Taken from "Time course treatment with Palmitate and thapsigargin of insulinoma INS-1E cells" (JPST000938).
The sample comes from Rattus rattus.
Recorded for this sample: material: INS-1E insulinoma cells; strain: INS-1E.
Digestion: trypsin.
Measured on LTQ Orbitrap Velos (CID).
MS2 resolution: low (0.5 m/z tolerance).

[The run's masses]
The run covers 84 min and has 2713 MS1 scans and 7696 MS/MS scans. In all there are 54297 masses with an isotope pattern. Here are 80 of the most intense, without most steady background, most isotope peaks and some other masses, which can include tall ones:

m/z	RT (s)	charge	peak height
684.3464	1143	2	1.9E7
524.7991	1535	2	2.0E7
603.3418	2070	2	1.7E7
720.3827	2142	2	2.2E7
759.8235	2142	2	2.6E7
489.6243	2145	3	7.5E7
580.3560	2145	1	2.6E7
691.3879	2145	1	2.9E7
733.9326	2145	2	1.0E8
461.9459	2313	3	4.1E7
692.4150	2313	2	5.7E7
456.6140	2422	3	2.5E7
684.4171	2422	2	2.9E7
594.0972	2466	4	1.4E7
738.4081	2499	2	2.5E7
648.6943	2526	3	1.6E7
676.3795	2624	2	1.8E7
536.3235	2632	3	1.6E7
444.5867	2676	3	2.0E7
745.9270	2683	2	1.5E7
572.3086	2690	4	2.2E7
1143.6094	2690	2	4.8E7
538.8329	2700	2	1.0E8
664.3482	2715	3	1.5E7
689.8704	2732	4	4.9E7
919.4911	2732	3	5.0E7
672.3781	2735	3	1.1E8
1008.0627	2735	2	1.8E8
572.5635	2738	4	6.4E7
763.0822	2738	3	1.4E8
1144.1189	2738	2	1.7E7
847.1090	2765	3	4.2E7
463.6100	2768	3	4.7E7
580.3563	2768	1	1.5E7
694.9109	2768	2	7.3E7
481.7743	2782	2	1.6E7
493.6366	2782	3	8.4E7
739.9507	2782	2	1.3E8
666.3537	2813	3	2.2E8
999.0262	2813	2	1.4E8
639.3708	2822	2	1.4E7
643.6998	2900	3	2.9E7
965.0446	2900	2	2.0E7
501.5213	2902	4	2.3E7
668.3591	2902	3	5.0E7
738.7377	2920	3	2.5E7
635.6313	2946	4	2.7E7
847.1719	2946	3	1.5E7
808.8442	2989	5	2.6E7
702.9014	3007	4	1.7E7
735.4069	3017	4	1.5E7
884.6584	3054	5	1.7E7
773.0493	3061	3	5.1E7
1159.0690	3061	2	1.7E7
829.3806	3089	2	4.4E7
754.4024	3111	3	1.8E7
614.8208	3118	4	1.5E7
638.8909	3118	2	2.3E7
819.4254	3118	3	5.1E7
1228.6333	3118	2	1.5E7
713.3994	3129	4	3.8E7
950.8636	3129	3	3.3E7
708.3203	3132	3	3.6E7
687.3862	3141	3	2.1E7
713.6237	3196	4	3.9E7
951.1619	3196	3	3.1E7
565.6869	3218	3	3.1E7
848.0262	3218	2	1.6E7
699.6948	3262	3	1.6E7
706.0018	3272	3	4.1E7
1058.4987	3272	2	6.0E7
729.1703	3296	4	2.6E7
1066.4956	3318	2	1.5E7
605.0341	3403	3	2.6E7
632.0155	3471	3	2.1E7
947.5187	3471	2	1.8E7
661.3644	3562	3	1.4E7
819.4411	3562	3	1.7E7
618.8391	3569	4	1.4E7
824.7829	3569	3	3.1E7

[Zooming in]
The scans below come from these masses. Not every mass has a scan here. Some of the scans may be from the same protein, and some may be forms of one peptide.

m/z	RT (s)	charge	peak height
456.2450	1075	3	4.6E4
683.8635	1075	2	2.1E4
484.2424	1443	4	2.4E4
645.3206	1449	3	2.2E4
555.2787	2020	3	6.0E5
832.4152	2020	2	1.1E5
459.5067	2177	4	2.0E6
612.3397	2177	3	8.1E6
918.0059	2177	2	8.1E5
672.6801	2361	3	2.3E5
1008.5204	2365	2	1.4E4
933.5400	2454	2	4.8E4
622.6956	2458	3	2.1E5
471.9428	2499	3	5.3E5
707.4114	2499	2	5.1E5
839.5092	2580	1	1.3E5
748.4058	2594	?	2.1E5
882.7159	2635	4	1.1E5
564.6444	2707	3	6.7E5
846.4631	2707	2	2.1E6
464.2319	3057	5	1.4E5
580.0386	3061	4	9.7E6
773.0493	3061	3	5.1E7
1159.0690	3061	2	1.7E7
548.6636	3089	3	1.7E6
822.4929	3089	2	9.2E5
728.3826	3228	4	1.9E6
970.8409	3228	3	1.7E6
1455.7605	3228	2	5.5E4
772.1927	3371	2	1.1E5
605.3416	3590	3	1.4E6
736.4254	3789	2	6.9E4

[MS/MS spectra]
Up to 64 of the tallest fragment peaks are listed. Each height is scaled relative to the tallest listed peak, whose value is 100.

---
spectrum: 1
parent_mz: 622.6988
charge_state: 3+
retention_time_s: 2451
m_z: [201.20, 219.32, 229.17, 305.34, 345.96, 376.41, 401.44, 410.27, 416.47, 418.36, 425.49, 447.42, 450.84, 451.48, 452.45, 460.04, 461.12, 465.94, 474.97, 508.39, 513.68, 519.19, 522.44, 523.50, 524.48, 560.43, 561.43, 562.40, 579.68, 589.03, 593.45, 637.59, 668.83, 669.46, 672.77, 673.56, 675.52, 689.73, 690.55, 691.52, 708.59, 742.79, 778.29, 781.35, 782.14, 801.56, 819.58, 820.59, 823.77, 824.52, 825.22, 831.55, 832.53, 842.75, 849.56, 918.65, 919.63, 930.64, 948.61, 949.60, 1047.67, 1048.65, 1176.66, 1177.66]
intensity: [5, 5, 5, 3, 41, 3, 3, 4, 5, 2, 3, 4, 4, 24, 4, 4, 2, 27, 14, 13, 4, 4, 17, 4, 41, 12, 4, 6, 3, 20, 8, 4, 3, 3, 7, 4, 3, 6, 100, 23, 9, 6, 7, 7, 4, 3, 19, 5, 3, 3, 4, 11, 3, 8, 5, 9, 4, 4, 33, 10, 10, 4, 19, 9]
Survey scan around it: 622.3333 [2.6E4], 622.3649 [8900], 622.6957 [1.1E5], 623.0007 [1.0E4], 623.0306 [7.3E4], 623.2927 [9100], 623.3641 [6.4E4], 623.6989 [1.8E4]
Ranking: {"[iTRAQ8plex]-AAISDSVVEPAAK[iTRAQ8plex]": "secure, 99%"}
Protein: Villin-1 (Vil1, A6JVU7, Rattus norvegicus)
Peaks accounted for: y4 690.55; y4^2+ 345.96; b8^2+ 524.48; b7 948.61; b7-H2O^2+ 465.94; y1 451.48; y4 isotope 691.52; b9^2+ 589.03; y5 819.58; b9 1176.66; y2 522.44; b7^2+ 474.97; b3 560.43; b6-H2O 831.55; b7 isotope 949.60; b8 1047.67; b9 isotope 1177.66; y6 918.65; b12^2+ 708.59; y3 593.45; y5 isotope 820.59; b6 849.56; b2 447.42; b10^2+ 637.59; y1 isotope 452.45; b8 isotope 1048.65; b3 isotope 561.43; y6^2+ 460.04; b7-H2O 930.64; y6 isotope 919.63; y2 isotope 523.50; y5-H2O 801.56; b1 376.41; b6^2+ 425.49; b6-H2O isotope 832.53

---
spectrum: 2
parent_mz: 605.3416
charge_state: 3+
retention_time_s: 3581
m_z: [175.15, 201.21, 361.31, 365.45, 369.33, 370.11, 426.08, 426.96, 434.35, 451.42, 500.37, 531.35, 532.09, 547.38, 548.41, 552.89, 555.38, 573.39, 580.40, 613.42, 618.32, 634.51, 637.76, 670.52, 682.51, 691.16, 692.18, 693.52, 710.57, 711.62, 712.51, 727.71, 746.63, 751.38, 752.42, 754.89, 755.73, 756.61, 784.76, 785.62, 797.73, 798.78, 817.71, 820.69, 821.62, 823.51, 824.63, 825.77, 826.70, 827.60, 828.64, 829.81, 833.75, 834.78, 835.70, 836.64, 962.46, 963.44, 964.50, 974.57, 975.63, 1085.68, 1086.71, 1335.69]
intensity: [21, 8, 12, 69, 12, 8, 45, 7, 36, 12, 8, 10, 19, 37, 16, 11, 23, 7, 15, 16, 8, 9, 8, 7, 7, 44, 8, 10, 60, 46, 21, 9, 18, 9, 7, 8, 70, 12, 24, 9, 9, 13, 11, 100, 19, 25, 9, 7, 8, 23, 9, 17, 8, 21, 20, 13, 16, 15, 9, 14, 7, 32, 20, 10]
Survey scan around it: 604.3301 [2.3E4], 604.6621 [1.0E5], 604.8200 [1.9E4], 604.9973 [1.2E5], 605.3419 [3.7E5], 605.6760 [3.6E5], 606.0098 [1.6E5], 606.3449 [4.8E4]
Ranking: {"[iTRAQ8plex]-ELYLFDVLRADR": "secure, 99%"}
Protein: Asparagine synthetase [glutamine-hydrolyzing] (Asns, P49088, Rattus norvegicus)
Peaks accounted for: b11^2+ 820.69; y6^2+ 365.45; b3 710.57; y11^2+ 691.16; b2 547.38; b1 434.35; b6 1085.68; b4 823.51; y1 175.15; b6 isotope 1086.71; b2 isotope 548.41; y5-NH3 613.42; y8-NH3 974.57; y3 361.31; y9^2+ 552.89; y10^2+ 634.51; b4 isotope 824.63; b9^2+ 727.71; a3 682.51; y8-NH3 isotope 975.63

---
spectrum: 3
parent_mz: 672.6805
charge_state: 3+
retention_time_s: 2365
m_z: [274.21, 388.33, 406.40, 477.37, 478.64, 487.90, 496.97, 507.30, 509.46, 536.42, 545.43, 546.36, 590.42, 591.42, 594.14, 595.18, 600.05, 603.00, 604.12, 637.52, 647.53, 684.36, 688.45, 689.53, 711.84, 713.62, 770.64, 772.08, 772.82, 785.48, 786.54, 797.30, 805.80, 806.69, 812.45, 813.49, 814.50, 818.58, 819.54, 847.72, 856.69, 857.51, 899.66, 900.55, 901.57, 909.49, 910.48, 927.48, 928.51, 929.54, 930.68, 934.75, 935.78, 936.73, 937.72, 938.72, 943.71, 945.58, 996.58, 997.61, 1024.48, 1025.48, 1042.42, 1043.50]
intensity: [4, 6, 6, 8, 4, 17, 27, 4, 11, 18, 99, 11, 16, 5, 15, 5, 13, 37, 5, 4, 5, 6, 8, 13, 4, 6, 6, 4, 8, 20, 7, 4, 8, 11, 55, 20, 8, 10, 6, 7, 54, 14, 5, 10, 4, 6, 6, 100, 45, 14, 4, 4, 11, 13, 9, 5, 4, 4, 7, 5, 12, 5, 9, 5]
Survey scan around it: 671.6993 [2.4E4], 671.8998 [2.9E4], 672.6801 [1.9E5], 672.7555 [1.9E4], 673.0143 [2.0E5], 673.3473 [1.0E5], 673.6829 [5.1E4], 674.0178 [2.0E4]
Ranking: {"[iTRAQ8plex]-TALVERN[Deamidated]DFASGTSSR": "secure, 99%"}
Protein: Glycerol-3-phosphate dehydrogenase, mitochondrial (Gpd2, P35571, Rattus norvegicus)
Peaks accounted for: y9 927.48; b7^2+ 545.43; y8 812.45; y9 isotope 928.51; b8^2+ 603.00; y8 isotope 813.49; b6^2+ 487.90; b3 590.42; b4 689.53; y11^2+ 600.05; y10-H2O 1024.48; b5 818.58; y10 1042.42; y15^2+ 805.80; b2 477.37; b5 isotope 819.54; y9-H2O 909.49; y14^2+ 770.64; b1 406.40; b3 isotope 591.42; y10 isotope 1043.50; b10^2+ 711.84; y5 507.30

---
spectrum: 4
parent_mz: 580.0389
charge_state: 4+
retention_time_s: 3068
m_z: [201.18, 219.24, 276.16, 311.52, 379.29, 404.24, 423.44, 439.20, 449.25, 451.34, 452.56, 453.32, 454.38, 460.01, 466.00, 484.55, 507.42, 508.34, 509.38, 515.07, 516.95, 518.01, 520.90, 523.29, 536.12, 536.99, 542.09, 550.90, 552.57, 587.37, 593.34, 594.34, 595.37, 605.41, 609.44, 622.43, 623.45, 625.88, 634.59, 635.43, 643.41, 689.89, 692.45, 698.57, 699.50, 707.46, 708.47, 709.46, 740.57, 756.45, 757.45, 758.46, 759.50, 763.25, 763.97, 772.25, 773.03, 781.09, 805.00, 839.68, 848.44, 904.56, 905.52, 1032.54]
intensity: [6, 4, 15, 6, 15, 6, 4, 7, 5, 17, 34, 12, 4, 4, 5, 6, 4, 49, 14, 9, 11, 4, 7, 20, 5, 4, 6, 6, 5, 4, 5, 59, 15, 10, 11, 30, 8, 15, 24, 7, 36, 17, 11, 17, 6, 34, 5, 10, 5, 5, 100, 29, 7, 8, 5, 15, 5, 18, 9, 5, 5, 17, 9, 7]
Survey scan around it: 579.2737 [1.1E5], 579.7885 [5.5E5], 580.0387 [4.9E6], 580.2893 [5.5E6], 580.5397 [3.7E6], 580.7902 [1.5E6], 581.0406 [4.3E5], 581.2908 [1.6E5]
Ranking: {"[iTRAQ8plex]-FAAYFQQGDM[Oxidation]ESNGK[iTRAQ8plex]": "secure, 99%"}
Protein: Glucose-6-phosphate isomerase (Gpi, Q6P6V0, Rattus norvegicus)
Peaks accounted for: b4 757.45; b3 594.34; y2 508.34; y9^2+ 643.41; y10^2+ 707.46; y3 622.43; b4 isotope 758.46; b2 523.29; y11^2+ 781.09; b5 904.56; y10-H2O^2+ 698.57; y1 451.34; b4^2+ 379.29; b3 isotope 595.37; y2 isotope 509.38; y4-NH3 692.45; b8^2+ 609.44; b6^2+ 516.95; y3-NH3 605.41; y4 709.46; b11^2+ 805.00; y3 isotope 623.45; b6 1032.54; y7^2+ 550.90; b10^2+ 740.57; b12^2+ 848.44

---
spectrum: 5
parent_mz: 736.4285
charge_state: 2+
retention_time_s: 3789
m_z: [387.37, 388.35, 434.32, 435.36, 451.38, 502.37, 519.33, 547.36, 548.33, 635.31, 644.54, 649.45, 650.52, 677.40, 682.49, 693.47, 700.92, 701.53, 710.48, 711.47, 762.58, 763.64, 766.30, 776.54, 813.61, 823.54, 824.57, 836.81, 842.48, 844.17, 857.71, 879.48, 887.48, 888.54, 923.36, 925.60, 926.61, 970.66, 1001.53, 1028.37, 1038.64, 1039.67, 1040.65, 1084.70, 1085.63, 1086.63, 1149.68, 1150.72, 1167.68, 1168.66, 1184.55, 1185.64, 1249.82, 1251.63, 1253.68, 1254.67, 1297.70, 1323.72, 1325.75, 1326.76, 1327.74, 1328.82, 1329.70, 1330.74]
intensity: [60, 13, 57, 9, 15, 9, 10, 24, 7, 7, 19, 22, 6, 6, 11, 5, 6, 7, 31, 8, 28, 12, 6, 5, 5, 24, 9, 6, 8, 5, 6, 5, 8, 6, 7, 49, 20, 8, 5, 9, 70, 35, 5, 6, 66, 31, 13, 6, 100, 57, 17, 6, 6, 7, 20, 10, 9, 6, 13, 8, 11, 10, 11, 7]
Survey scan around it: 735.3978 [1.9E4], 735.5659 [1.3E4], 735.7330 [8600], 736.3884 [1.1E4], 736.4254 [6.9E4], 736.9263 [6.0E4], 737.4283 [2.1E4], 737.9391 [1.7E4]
Compared with scan 2, this peptide measures about 342.16 Da lighter. Shared peaks include scan 2's b1, b2, b3, b4 and b6.
Ranking: {"[iTRAQ8plex]-ELYLFDVLR": "secure, 99%"}
Protein: Asparagine synthetase [glutamine-hydrolyzing] (Asns, P49088, Rattus norvegicus)
Peaks accounted for: y8 1038.64; b6 1085.63; y3 387.37; b1 434.32; y7 925.60; y8 isotope 1039.67; b6 isotope 1086.63; b3 710.48; y6 762.58; b2 547.36; b4 823.54; y5 649.45; y7 isotope 926.61; y3 isotope 388.35; y6 isotope 763.64; a3 682.49; a2 519.33; b4 isotope 824.57; b1 isotope 435.36; y4 502.37; b8 1297.70; b3 isotope 711.47; b5 970.66; b2 isotope 548.33; y5 isotope 650.52; b3-NH3 693.47

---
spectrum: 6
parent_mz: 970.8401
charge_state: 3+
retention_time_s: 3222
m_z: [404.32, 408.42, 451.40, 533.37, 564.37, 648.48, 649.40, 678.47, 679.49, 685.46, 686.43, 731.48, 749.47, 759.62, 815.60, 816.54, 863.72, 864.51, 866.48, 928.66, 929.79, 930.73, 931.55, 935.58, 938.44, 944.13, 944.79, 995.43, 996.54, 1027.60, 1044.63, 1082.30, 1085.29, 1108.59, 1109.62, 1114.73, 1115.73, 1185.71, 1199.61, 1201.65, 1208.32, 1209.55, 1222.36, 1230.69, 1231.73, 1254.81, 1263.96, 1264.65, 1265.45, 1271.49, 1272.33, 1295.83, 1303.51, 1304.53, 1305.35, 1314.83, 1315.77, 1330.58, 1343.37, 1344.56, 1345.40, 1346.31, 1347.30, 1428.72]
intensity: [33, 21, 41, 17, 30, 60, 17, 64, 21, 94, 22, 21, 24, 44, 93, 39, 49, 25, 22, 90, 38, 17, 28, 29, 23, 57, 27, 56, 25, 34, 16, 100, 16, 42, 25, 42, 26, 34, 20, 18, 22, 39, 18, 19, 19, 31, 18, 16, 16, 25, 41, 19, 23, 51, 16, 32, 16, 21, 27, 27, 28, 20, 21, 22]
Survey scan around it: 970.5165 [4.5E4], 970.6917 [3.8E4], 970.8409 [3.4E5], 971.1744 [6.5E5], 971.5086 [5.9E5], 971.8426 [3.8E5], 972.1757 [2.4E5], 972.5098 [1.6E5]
Ranking: {"[iTRAQ8plex]-VEDM[Oxidation]AELTC[Carbamidomethyl]LNEASVLHNLK[iTRAQ8plex]": "secure, 99%"}
Protein: Myosin-9 (Myh9, Q62812, Rattus norvegicus) (or a close relative)
Peaks accounted for: y4 815.60; y5 928.66; y3 678.47; b3 648.48; b6 995.43; b12^2+ 863.72; y7 1114.73; b7 1108.59; y1 451.40; b8 1209.55; y4 isotope 816.54; y5 isotope 929.79; y8 1185.71; y6 1027.60; b1 404.32; y9 1314.83; y2 564.37; y7 isotope 1115.73; b6 isotope 996.54; b7 isotope 1109.62; b5 866.48; y10 1428.72; y3 isotope 679.49; y4^2+ 408.42; b19^2+ 1230.69; b3 isotope 649.40; b2 533.37; y9 isotope 1315.77

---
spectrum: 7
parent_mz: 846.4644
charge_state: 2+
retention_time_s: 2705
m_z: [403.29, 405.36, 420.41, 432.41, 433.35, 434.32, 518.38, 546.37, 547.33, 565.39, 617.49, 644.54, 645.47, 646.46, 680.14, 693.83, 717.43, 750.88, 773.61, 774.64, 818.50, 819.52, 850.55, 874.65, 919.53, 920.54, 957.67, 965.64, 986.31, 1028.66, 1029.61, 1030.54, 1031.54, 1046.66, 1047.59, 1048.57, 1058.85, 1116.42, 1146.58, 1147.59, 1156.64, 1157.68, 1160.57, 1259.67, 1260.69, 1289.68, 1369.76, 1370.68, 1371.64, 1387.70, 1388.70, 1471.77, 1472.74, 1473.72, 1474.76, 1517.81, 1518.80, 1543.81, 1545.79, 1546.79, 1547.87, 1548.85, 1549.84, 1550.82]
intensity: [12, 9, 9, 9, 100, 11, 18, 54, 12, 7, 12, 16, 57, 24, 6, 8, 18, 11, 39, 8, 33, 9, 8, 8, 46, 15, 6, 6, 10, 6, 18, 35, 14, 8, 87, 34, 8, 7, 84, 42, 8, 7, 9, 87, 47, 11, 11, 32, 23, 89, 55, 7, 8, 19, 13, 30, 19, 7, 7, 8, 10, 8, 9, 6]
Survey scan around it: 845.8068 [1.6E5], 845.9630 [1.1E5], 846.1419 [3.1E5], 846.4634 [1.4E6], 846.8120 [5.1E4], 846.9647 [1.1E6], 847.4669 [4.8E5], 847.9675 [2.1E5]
Ranking: {"[iTRAQ8plex]-QLVQTTANELDR": "secure, 99%"}
Protein: Signal transducer and activator of transcription (Stat2, Q5XI26, Rattus norvegicus)
Peaks accounted for: b1 433.35; y11 1259.67; y9 1047.59; y10 1146.58; b3 645.47; b2 546.37; y11 isotope 1260.69; y8 919.53; y10 isotope 1147.59; b4 773.61; y9-NH3 1030.54; y9 isotope 1048.57; y7 818.50; b11 1517.81; b11 isotope 1518.80; a2 518.38; b7-NH3 or y9-H2O 1029.61; y6 717.43; y8 isotope 920.54; y9-NH3 isotope 1031.54; a3 617.49; b2 isotope 547.33; y3 403.29; b9 1289.68; b1 isotope 434.32; a1 405.36; y7 isotope 819.52; b4 isotope 774.64; b5 874.65; b7 1046.66; b7-H2O 1028.66; b6-H2O 957.67

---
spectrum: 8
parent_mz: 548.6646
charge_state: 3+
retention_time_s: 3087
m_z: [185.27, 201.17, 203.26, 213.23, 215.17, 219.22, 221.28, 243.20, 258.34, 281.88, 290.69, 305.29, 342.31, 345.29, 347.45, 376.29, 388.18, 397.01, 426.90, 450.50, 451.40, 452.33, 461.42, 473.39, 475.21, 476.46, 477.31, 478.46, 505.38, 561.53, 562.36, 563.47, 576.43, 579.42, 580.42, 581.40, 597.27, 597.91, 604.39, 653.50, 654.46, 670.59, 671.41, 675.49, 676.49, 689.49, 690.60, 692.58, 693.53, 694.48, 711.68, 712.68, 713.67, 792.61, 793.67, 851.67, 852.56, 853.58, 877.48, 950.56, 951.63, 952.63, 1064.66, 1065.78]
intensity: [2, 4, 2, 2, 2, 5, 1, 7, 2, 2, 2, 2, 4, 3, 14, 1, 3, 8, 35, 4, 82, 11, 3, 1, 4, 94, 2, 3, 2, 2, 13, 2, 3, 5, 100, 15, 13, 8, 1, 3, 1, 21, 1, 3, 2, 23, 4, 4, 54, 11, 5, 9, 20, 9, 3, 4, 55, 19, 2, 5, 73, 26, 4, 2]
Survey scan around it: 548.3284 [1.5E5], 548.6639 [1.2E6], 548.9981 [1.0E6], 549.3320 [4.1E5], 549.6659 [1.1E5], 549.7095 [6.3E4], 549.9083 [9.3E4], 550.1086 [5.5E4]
Ranking: {"[iTRAQ8plex]-GVDLYVLEK[iTRAQ8plex]": "secure, 99%"}
Protein: non-specific serine/threonine protein kinase (Tp53rka, A6JXF6, Rattus norvegicus)
Peaks accounted for: y2 580.42; b6^2+ 476.46; y1 451.40; b6 951.63; b5 852.56; y3 693.53; b5^2+ 426.90; b6 isotope 952.63; b4 689.49; b5 isotope 853.58; y2 isotope 581.40; y3^2+ 347.45; y2-H2O 562.36; b8^2+ 597.27; y3 isotope 694.48; y1 isotope 452.33; y4 792.61; y4^2+ 397.01; b7 1064.66; b4 isotope 690.60; y5^2+ 478.46; y4 isotope 793.67; y3-H2O 675.49; b3 576.43; b2 461.42; b4^2+ 345.29; b7 isotope 1065.78

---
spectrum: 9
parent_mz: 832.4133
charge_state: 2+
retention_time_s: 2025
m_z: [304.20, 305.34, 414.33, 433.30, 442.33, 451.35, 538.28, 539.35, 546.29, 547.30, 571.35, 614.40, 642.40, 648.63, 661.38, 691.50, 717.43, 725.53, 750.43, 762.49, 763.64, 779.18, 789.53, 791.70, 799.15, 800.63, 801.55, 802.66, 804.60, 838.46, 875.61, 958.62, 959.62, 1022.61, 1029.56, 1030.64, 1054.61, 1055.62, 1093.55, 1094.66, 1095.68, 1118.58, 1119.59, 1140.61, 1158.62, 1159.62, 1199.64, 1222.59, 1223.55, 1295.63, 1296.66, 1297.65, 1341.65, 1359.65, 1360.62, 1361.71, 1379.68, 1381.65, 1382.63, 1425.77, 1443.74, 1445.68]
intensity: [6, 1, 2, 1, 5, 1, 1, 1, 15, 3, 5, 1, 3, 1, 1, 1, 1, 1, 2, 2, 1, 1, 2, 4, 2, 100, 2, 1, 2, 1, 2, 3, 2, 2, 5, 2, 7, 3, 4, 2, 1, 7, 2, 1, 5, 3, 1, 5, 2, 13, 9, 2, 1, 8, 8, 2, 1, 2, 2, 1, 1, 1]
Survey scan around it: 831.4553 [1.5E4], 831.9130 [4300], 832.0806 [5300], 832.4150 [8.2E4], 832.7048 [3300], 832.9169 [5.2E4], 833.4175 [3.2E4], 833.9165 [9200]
Ranking: {"[iTRAQ8plex]-HEAM[Oxidation]ITDLEER": "secure, 99%"}
Protein: Myosin-9 (Myh9, Q62812, Rattus norvegicus)
Peaks accounted for: y4 546.29; b7 1118.58; y2 304.20; b1 442.33; b2 571.35; y10 1222.59; y9 1093.55; b3 642.40; y7 875.61; b7 isotope 1119.59; a1 414.33; y10 isotope 1223.55; y9 isotope 1094.66

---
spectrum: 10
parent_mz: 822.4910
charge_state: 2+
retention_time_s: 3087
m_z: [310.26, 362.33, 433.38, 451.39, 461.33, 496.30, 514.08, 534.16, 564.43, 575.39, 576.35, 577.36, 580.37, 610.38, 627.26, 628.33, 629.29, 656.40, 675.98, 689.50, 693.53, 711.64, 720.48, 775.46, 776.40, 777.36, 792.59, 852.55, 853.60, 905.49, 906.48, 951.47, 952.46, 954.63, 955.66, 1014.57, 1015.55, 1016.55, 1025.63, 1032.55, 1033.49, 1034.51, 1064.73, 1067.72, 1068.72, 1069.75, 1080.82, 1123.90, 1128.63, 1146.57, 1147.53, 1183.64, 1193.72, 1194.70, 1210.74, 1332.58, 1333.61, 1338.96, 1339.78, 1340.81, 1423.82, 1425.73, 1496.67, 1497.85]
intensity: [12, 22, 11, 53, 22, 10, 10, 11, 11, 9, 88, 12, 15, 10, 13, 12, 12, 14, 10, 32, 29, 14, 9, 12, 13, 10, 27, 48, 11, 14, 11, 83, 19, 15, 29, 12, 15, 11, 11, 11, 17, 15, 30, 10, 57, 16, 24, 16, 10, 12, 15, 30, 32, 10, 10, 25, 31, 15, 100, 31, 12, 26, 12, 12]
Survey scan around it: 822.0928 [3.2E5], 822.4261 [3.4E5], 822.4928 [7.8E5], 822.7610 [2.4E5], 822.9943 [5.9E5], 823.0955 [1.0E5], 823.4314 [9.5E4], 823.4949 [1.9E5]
The same neutral mass as scan 8, in a different charge state and at about the same time. The peaks in common include scan 8's b4, b5, b6, b7, y1, y2, y3 and y4.
Ranking: {"[iTRAQ8plex]-GVDLYVLEK[iTRAQ8plex]": "secure, 99%"}
Protein: non-specific serine/threonine protein kinase (Tp53rka, A6JXF6, Rattus norvegicus)
Peaks accounted for: b3 576.35; b6 951.47; y6 1068.72; y1 451.39; b5 852.55; b4 689.50; b8 1193.72; b7 1064.73; y7 1183.64; y5 955.66; y3 693.53; y4 792.59; b1 362.33; b2 461.33; b6 isotope 952.46; y6 isotope 1069.75; y2 580.37; b3 isotope 577.36; a2 or y1-H2O 433.38; b5 isotope 853.60; b8 isotope 1194.70

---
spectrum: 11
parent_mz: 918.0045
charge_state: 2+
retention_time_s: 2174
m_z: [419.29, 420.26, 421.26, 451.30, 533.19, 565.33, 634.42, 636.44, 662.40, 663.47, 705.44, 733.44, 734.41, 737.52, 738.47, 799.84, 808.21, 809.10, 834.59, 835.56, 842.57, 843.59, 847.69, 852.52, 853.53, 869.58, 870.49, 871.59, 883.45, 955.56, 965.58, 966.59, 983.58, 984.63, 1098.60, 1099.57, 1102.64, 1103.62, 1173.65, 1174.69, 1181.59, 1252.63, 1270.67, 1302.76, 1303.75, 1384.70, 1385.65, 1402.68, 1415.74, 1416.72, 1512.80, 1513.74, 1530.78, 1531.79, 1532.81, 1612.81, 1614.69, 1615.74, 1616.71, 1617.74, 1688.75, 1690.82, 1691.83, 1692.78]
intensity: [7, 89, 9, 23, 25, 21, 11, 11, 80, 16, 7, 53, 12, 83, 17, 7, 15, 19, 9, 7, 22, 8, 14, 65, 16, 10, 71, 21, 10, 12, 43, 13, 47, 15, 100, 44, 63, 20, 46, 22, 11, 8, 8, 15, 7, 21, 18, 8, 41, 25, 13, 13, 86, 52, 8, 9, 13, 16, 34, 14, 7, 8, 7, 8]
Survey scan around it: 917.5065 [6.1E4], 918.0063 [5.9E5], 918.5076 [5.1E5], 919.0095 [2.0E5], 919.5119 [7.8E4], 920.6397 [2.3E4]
Ranking: {"[iTRAQ8plex]-DLEAHIDTANK[iTRAQ8plex]": "secure, 99%"}
Protein: Myosin-9 (Myh9, Q62812, Rattus norvegicus)
Peaks accounted for: b7 1098.60; b1 420.26; y4 737.52; b3 662.40; b5 870.49; y5 852.52; y7 1102.64; b4 733.44; b6 983.58; y8 1173.65; b7 isotope 1099.57; y6 965.58; y10 1415.74; y10 isotope 1416.72; y1 451.30; y8 isotope 1174.69; y2 565.33; b10 1384.70; b5 isotope 871.59; y7 isotope 1103.62; b10 isotope 1385.65; y4 isotope 738.47; y5 isotope 853.53; b3 isotope 663.47; b6 isotope 984.63; y9 1302.76; y6 isotope 966.59; a6 955.56; b4 isotope 734.41; y3 636.44; b8-H2O 1181.59; a3 634.42; b1 isotope 421.26; b9 1270.67; b9-H2O 1252.63; y9 isotope 1303.75; a4 705.44

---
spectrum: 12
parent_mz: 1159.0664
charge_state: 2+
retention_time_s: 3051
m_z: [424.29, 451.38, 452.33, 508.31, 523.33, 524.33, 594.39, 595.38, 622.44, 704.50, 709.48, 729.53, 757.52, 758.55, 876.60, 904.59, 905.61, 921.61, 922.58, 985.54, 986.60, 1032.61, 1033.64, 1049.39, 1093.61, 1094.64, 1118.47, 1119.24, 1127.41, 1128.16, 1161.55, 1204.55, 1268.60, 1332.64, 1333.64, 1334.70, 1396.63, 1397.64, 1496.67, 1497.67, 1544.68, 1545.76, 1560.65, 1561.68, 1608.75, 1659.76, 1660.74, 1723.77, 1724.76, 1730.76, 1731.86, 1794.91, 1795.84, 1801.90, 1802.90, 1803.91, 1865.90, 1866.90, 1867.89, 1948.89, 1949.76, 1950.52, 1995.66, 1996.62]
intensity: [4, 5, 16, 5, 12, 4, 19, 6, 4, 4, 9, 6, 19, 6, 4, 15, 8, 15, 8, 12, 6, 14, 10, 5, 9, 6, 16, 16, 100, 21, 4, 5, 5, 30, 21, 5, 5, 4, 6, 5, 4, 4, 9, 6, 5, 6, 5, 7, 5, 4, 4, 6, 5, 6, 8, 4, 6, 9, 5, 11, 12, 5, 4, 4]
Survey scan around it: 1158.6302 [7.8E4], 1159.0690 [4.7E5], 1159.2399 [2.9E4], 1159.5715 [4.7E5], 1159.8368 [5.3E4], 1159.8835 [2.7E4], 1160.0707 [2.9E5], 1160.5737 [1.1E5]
The same neutral mass as scan 4, in a different charge state and at about the same time. The peaks in common include scan 4's b3, b4, b5, b6, y1, y2, y3 and y4.
Ranking: {"[iTRAQ8plex]-FAAYFQQGDM[Oxidation]ESNGK[iTRAQ8plex]": "secure, 99%"}
Protein: Glucose-6-phosphate isomerase (Gpi, Q6P6V0, Rattus norvegicus)
Peaks accounted for: b9 1332.64; b9 isotope 1333.64; b3 594.39; b4 757.52; b1 452.33; b5 904.59; b6 1032.61; y6 985.54; b2 523.33; b6 isotope 1033.64; y11 1560.65; b14 1866.90; y4 709.48; b5 isotope 905.61; y12 1723.77; b4 isotope 758.55; y14 1865.90; y11 isotope 1561.68; y13 1794.91; b3 isotope 595.38; a4 729.53; y6 isotope 986.60; y9-NH3 1268.60; b14 isotope 1867.89; y10-NH3 1396.63; y2 508.31; y12 isotope 1724.76; b11 1608.75; y1 451.38; y13 isotope 1795.84; a1 424.29; b2 isotope 524.33; a5 876.60; y10-NH3 isotope 1397.64; y3 622.44

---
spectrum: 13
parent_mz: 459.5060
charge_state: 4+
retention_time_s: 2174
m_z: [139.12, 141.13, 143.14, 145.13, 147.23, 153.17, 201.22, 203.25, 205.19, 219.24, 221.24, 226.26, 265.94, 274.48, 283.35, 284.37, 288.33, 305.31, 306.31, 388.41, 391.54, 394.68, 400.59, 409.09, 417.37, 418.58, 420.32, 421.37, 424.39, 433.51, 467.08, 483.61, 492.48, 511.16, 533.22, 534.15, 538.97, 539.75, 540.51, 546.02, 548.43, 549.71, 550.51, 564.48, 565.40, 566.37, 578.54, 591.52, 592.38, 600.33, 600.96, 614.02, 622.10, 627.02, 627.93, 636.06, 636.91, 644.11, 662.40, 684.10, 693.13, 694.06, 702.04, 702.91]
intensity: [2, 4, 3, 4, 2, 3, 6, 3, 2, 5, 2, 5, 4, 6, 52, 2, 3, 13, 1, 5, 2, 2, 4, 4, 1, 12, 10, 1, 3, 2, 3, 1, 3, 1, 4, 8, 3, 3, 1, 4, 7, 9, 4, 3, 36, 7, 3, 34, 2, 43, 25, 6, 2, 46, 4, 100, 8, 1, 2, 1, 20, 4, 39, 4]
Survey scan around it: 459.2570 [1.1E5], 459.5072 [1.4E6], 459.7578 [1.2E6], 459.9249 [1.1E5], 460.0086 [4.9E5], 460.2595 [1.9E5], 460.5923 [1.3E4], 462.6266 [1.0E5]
Ranking: {"[iTRAQ8plex]-DLEAHIDTANK[iTRAQ8plex]": "secure, 99%"}
Protein: Myosin-9 (Myh9, Q62812, Rattus norvegicus)
Peaks accounted for: b9^2+ 636.06; y2^2+ 283.35; b9-H2O^2+ 627.02; b8^2+ 600.33; y2 565.40; b8-H2O^2+ 591.52; b10^2+ 693.13; b1 420.32; b7^2+ 549.71; y2 isotope 566.37; b2 533.22; b6^2+ 492.48; b1 isotope 421.37

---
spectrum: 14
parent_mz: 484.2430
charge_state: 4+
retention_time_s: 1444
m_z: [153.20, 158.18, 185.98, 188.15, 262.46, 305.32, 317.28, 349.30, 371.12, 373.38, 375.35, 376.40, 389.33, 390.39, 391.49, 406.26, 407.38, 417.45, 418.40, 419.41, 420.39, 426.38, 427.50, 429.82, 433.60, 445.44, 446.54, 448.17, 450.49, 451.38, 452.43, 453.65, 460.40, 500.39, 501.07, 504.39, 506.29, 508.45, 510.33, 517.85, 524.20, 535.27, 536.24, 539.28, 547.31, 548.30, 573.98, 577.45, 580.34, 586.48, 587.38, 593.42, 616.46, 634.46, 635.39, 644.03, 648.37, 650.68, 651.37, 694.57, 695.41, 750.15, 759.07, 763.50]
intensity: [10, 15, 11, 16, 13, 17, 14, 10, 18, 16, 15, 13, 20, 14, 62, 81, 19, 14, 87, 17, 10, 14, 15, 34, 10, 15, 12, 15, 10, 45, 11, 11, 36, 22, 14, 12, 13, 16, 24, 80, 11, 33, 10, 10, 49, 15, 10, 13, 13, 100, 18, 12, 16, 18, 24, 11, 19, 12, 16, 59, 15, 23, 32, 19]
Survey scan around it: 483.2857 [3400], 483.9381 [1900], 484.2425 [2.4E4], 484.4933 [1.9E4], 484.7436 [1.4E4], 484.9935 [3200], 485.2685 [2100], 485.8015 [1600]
Ranking: {"[iTRAQ8plex]-LESEHDRDLEGSSR": "secure, 99%"}
Protein: Zinc finger CCCH type containing 13 (Zc3h13, E9PSN4, Rattus norvegicus)
Peaks accounted for: y10^2+ or b7^2+ 586.48; b1 418.40; y4 406.26; y9^2+ 517.85; y10^3+ or b7^3+ 391.49; y12^2+ 694.57; b2 547.31; y8^2+ 460.40; b8^3+ 429.82; y5 535.27; y13^2+ 759.07; y4 isotope 407.38; y6 648.37; b4 or y7 763.50; b3 634.46; b1 isotope 419.41; b6^2+ 508.45; b3-H2O 616.46; y1-NH3 158.18; b2 isotope 548.30; b8^2+ 644.03; y5 isotope 536.24; y3 349.30

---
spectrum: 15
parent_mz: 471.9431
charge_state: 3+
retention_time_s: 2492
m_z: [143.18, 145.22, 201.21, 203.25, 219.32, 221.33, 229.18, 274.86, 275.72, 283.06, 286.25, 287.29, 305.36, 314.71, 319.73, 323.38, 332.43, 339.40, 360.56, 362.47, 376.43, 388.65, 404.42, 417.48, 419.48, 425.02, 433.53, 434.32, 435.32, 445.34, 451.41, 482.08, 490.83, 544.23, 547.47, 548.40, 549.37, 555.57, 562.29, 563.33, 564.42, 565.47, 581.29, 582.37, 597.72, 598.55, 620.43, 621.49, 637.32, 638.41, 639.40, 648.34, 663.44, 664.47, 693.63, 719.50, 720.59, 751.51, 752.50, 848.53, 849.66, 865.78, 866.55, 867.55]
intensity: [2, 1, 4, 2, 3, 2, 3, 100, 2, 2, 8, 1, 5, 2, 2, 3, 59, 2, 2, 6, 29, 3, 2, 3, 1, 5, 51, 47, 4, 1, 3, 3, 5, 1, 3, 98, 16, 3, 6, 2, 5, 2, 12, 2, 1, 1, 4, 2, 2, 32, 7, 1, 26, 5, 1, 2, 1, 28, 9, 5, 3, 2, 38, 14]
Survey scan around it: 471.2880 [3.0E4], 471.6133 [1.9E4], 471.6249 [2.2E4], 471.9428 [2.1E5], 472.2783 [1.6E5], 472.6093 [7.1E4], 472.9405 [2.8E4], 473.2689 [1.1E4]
Ranking: {"[iTRAQ8plex]-EFGIDPK[iTRAQ8plex]": "secure, 99%"}
Protein: Glucose-6-phosphate isomerase (Gpi, Q6P6V0, Rattus norvegicus)
Peaks accounted for: y2^2+ 274.86; y2 548.40; y3^2+ 332.43; b5 866.55; b3 638.41; b4^2+ 376.43; b4 751.51; y3 663.44; y2 isotope 549.37; b5 isotope 867.55; b2 581.29; b4 isotope 752.50; b3 isotope 639.40; y3 isotope 664.47; b5-H2O 848.53; y6^2+ 490.83; b3-H2O 620.43; y1 451.41; b5-H2O isotope 849.66; y5^2+ 417.48; b2 isotope 582.37; b3-H2O isotope 621.49

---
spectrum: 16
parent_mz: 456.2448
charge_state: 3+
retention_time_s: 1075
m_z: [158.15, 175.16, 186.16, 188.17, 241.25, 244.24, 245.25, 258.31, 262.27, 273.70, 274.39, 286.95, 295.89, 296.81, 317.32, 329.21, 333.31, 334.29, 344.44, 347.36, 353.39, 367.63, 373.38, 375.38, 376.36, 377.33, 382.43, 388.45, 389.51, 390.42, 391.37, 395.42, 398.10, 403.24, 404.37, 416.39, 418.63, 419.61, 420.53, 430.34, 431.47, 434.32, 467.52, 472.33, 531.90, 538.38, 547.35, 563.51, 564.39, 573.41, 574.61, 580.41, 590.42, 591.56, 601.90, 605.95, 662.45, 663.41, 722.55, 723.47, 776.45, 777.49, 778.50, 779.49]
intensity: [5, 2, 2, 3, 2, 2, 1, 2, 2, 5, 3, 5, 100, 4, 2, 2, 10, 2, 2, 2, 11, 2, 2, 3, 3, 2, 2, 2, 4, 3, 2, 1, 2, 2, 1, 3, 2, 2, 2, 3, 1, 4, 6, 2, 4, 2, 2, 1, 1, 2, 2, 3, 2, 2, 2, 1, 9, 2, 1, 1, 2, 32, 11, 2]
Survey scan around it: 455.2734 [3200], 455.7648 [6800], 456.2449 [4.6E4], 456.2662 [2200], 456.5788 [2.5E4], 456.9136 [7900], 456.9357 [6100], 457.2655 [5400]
Ranking: {"[iTRAQ8plex]-ELDDTRASR": "secure, 99%"}
Protein: a variant or close relative of Myosin-9 (Myh9, Q62812, Rattus norvegicus)
Peaks accounted for: y5^2+ 295.89; b4 777.49; b4 isotope 778.50; y6^2+ 353.39; y3 333.31; b3 662.45; y8^2+ 467.52; b1 434.32; y1 175.16; b2 547.35; y2 262.27; b3 isotope 663.41

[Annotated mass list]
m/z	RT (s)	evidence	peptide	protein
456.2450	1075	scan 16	[iTRAQ8plex]-ELDDTRASR	a variant or close relative of Myh9
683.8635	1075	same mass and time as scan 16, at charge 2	[iTRAQ8plex]-ELDDTRASR	a variant or close relative of Myh9
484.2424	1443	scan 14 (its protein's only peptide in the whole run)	[iTRAQ8plex]-LESEHDRDLEGSSR	Zc3h13 (rests on one peptide)
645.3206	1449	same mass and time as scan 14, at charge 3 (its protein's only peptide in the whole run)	[iTRAQ8plex]-LESEHDRDLEGSSR	Zc3h13 (rests on one peptide)
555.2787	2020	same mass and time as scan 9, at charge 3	[iTRAQ8plex]-HEAM[Oxidation]ITDLEER	Myh9
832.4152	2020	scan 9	[iTRAQ8plex]-HEAM[Oxidation]ITDLEER	Myh9
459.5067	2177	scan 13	[iTRAQ8plex]-DLEAHIDTANK[iTRAQ8plex]	Myh9
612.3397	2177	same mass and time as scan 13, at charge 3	[iTRAQ8plex]-DLEAHIDTANK[iTRAQ8plex]	Myh9
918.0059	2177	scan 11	[iTRAQ8plex]-DLEAHIDTANK[iTRAQ8plex]	Myh9
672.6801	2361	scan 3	[iTRAQ8plex]-TALVERN[Deamidated]DFASGTSSR	Gpd2
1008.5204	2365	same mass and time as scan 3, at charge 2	[iTRAQ8plex]-TALVERN[Deamidated]DFASGTSSR	Gpd2
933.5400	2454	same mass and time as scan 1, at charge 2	[iTRAQ8plex]-AAISDSVVEPAAK[iTRAQ8plex]	Vil1
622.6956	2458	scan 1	[iTRAQ8plex]-AAISDSVVEPAAK[iTRAQ8plex]	Vil1
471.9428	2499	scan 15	[iTRAQ8plex]-EFGIDPK[iTRAQ8plex]	Gpi
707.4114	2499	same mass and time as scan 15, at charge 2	[iTRAQ8plex]-EFGIDPK[iTRAQ8plex]	Gpi
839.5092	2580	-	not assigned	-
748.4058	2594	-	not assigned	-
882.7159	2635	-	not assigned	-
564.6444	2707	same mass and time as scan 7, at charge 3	[iTRAQ8plex]-QLVQTTANELDR	Stat2
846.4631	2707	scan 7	[iTRAQ8plex]-QLVQTTANELDR	Stat2
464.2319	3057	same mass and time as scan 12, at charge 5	[iTRAQ8plex]-FAAYFQQGDM[Oxidation]ESNGK[iTRAQ8plex]	Gpi
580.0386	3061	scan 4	[iTRAQ8plex]-FAAYFQQGDM[Oxidation]ESNGK[iTRAQ8plex]	Gpi
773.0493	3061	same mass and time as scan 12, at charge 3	[iTRAQ8plex]-FAAYFQQGDM[Oxidation]ESNGK[iTRAQ8plex]	Gpi
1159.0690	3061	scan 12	[iTRAQ8plex]-FAAYFQQGDM[Oxidation]ESNGK[iTRAQ8plex]	Gpi
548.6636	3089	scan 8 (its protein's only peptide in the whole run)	[iTRAQ8plex]-GVDLYVLEK[iTRAQ8plex]	Tp53rka (rests on one peptide)
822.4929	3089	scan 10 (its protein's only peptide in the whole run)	[iTRAQ8plex]-GVDLYVLEK[iTRAQ8plex]	Tp53rka (rests on one peptide)
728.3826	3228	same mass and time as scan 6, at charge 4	[iTRAQ8plex]-VEDM[Oxidation]AELTC[Carbamidomethyl]LNEASVLHNLK[iTRAQ8plex]	Myh9 (or a close relative)
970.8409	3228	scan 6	[iTRAQ8plex]-VEDM[Oxidation]AELTC[Carbamidomethyl]LNEASVLHNLK[iTRAQ8plex]	Myh9 (or a close relative)
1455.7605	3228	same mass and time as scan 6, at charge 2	[iTRAQ8plex]-VEDM[Oxidation]AELTC[Carbamidomethyl]LNEASVLHNLK[iTRAQ8plex]	Myh9 (or a close relative)
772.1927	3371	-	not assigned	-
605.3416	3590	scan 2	[iTRAQ8plex]-ELYLFDVLRADR	Asns
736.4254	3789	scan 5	[iTRAQ8plex]-ELYLFDVLR	Asns

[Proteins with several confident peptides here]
- Scans 2 and 5: 2 peptides of Asparagine synthetase [glutamine-hydrolyzing] (Asns, P49088, Rattus norvegicus). These scans cover residues 396-407 of its 561 residues.
- Scans 4, 12 and 15: 2 peptides of Glucose-6-phosphate isomerase (Gpi, Q6P6V0, Rattus norvegicus). These scans cover residues 255-261 and 348-362 of its 558 residues.
- Scans 6, 9, 11, 13 and 16: 4 peptides of Myosin-9 (Myh9, Q62812, Rattus norvegicus) or of its close relatives.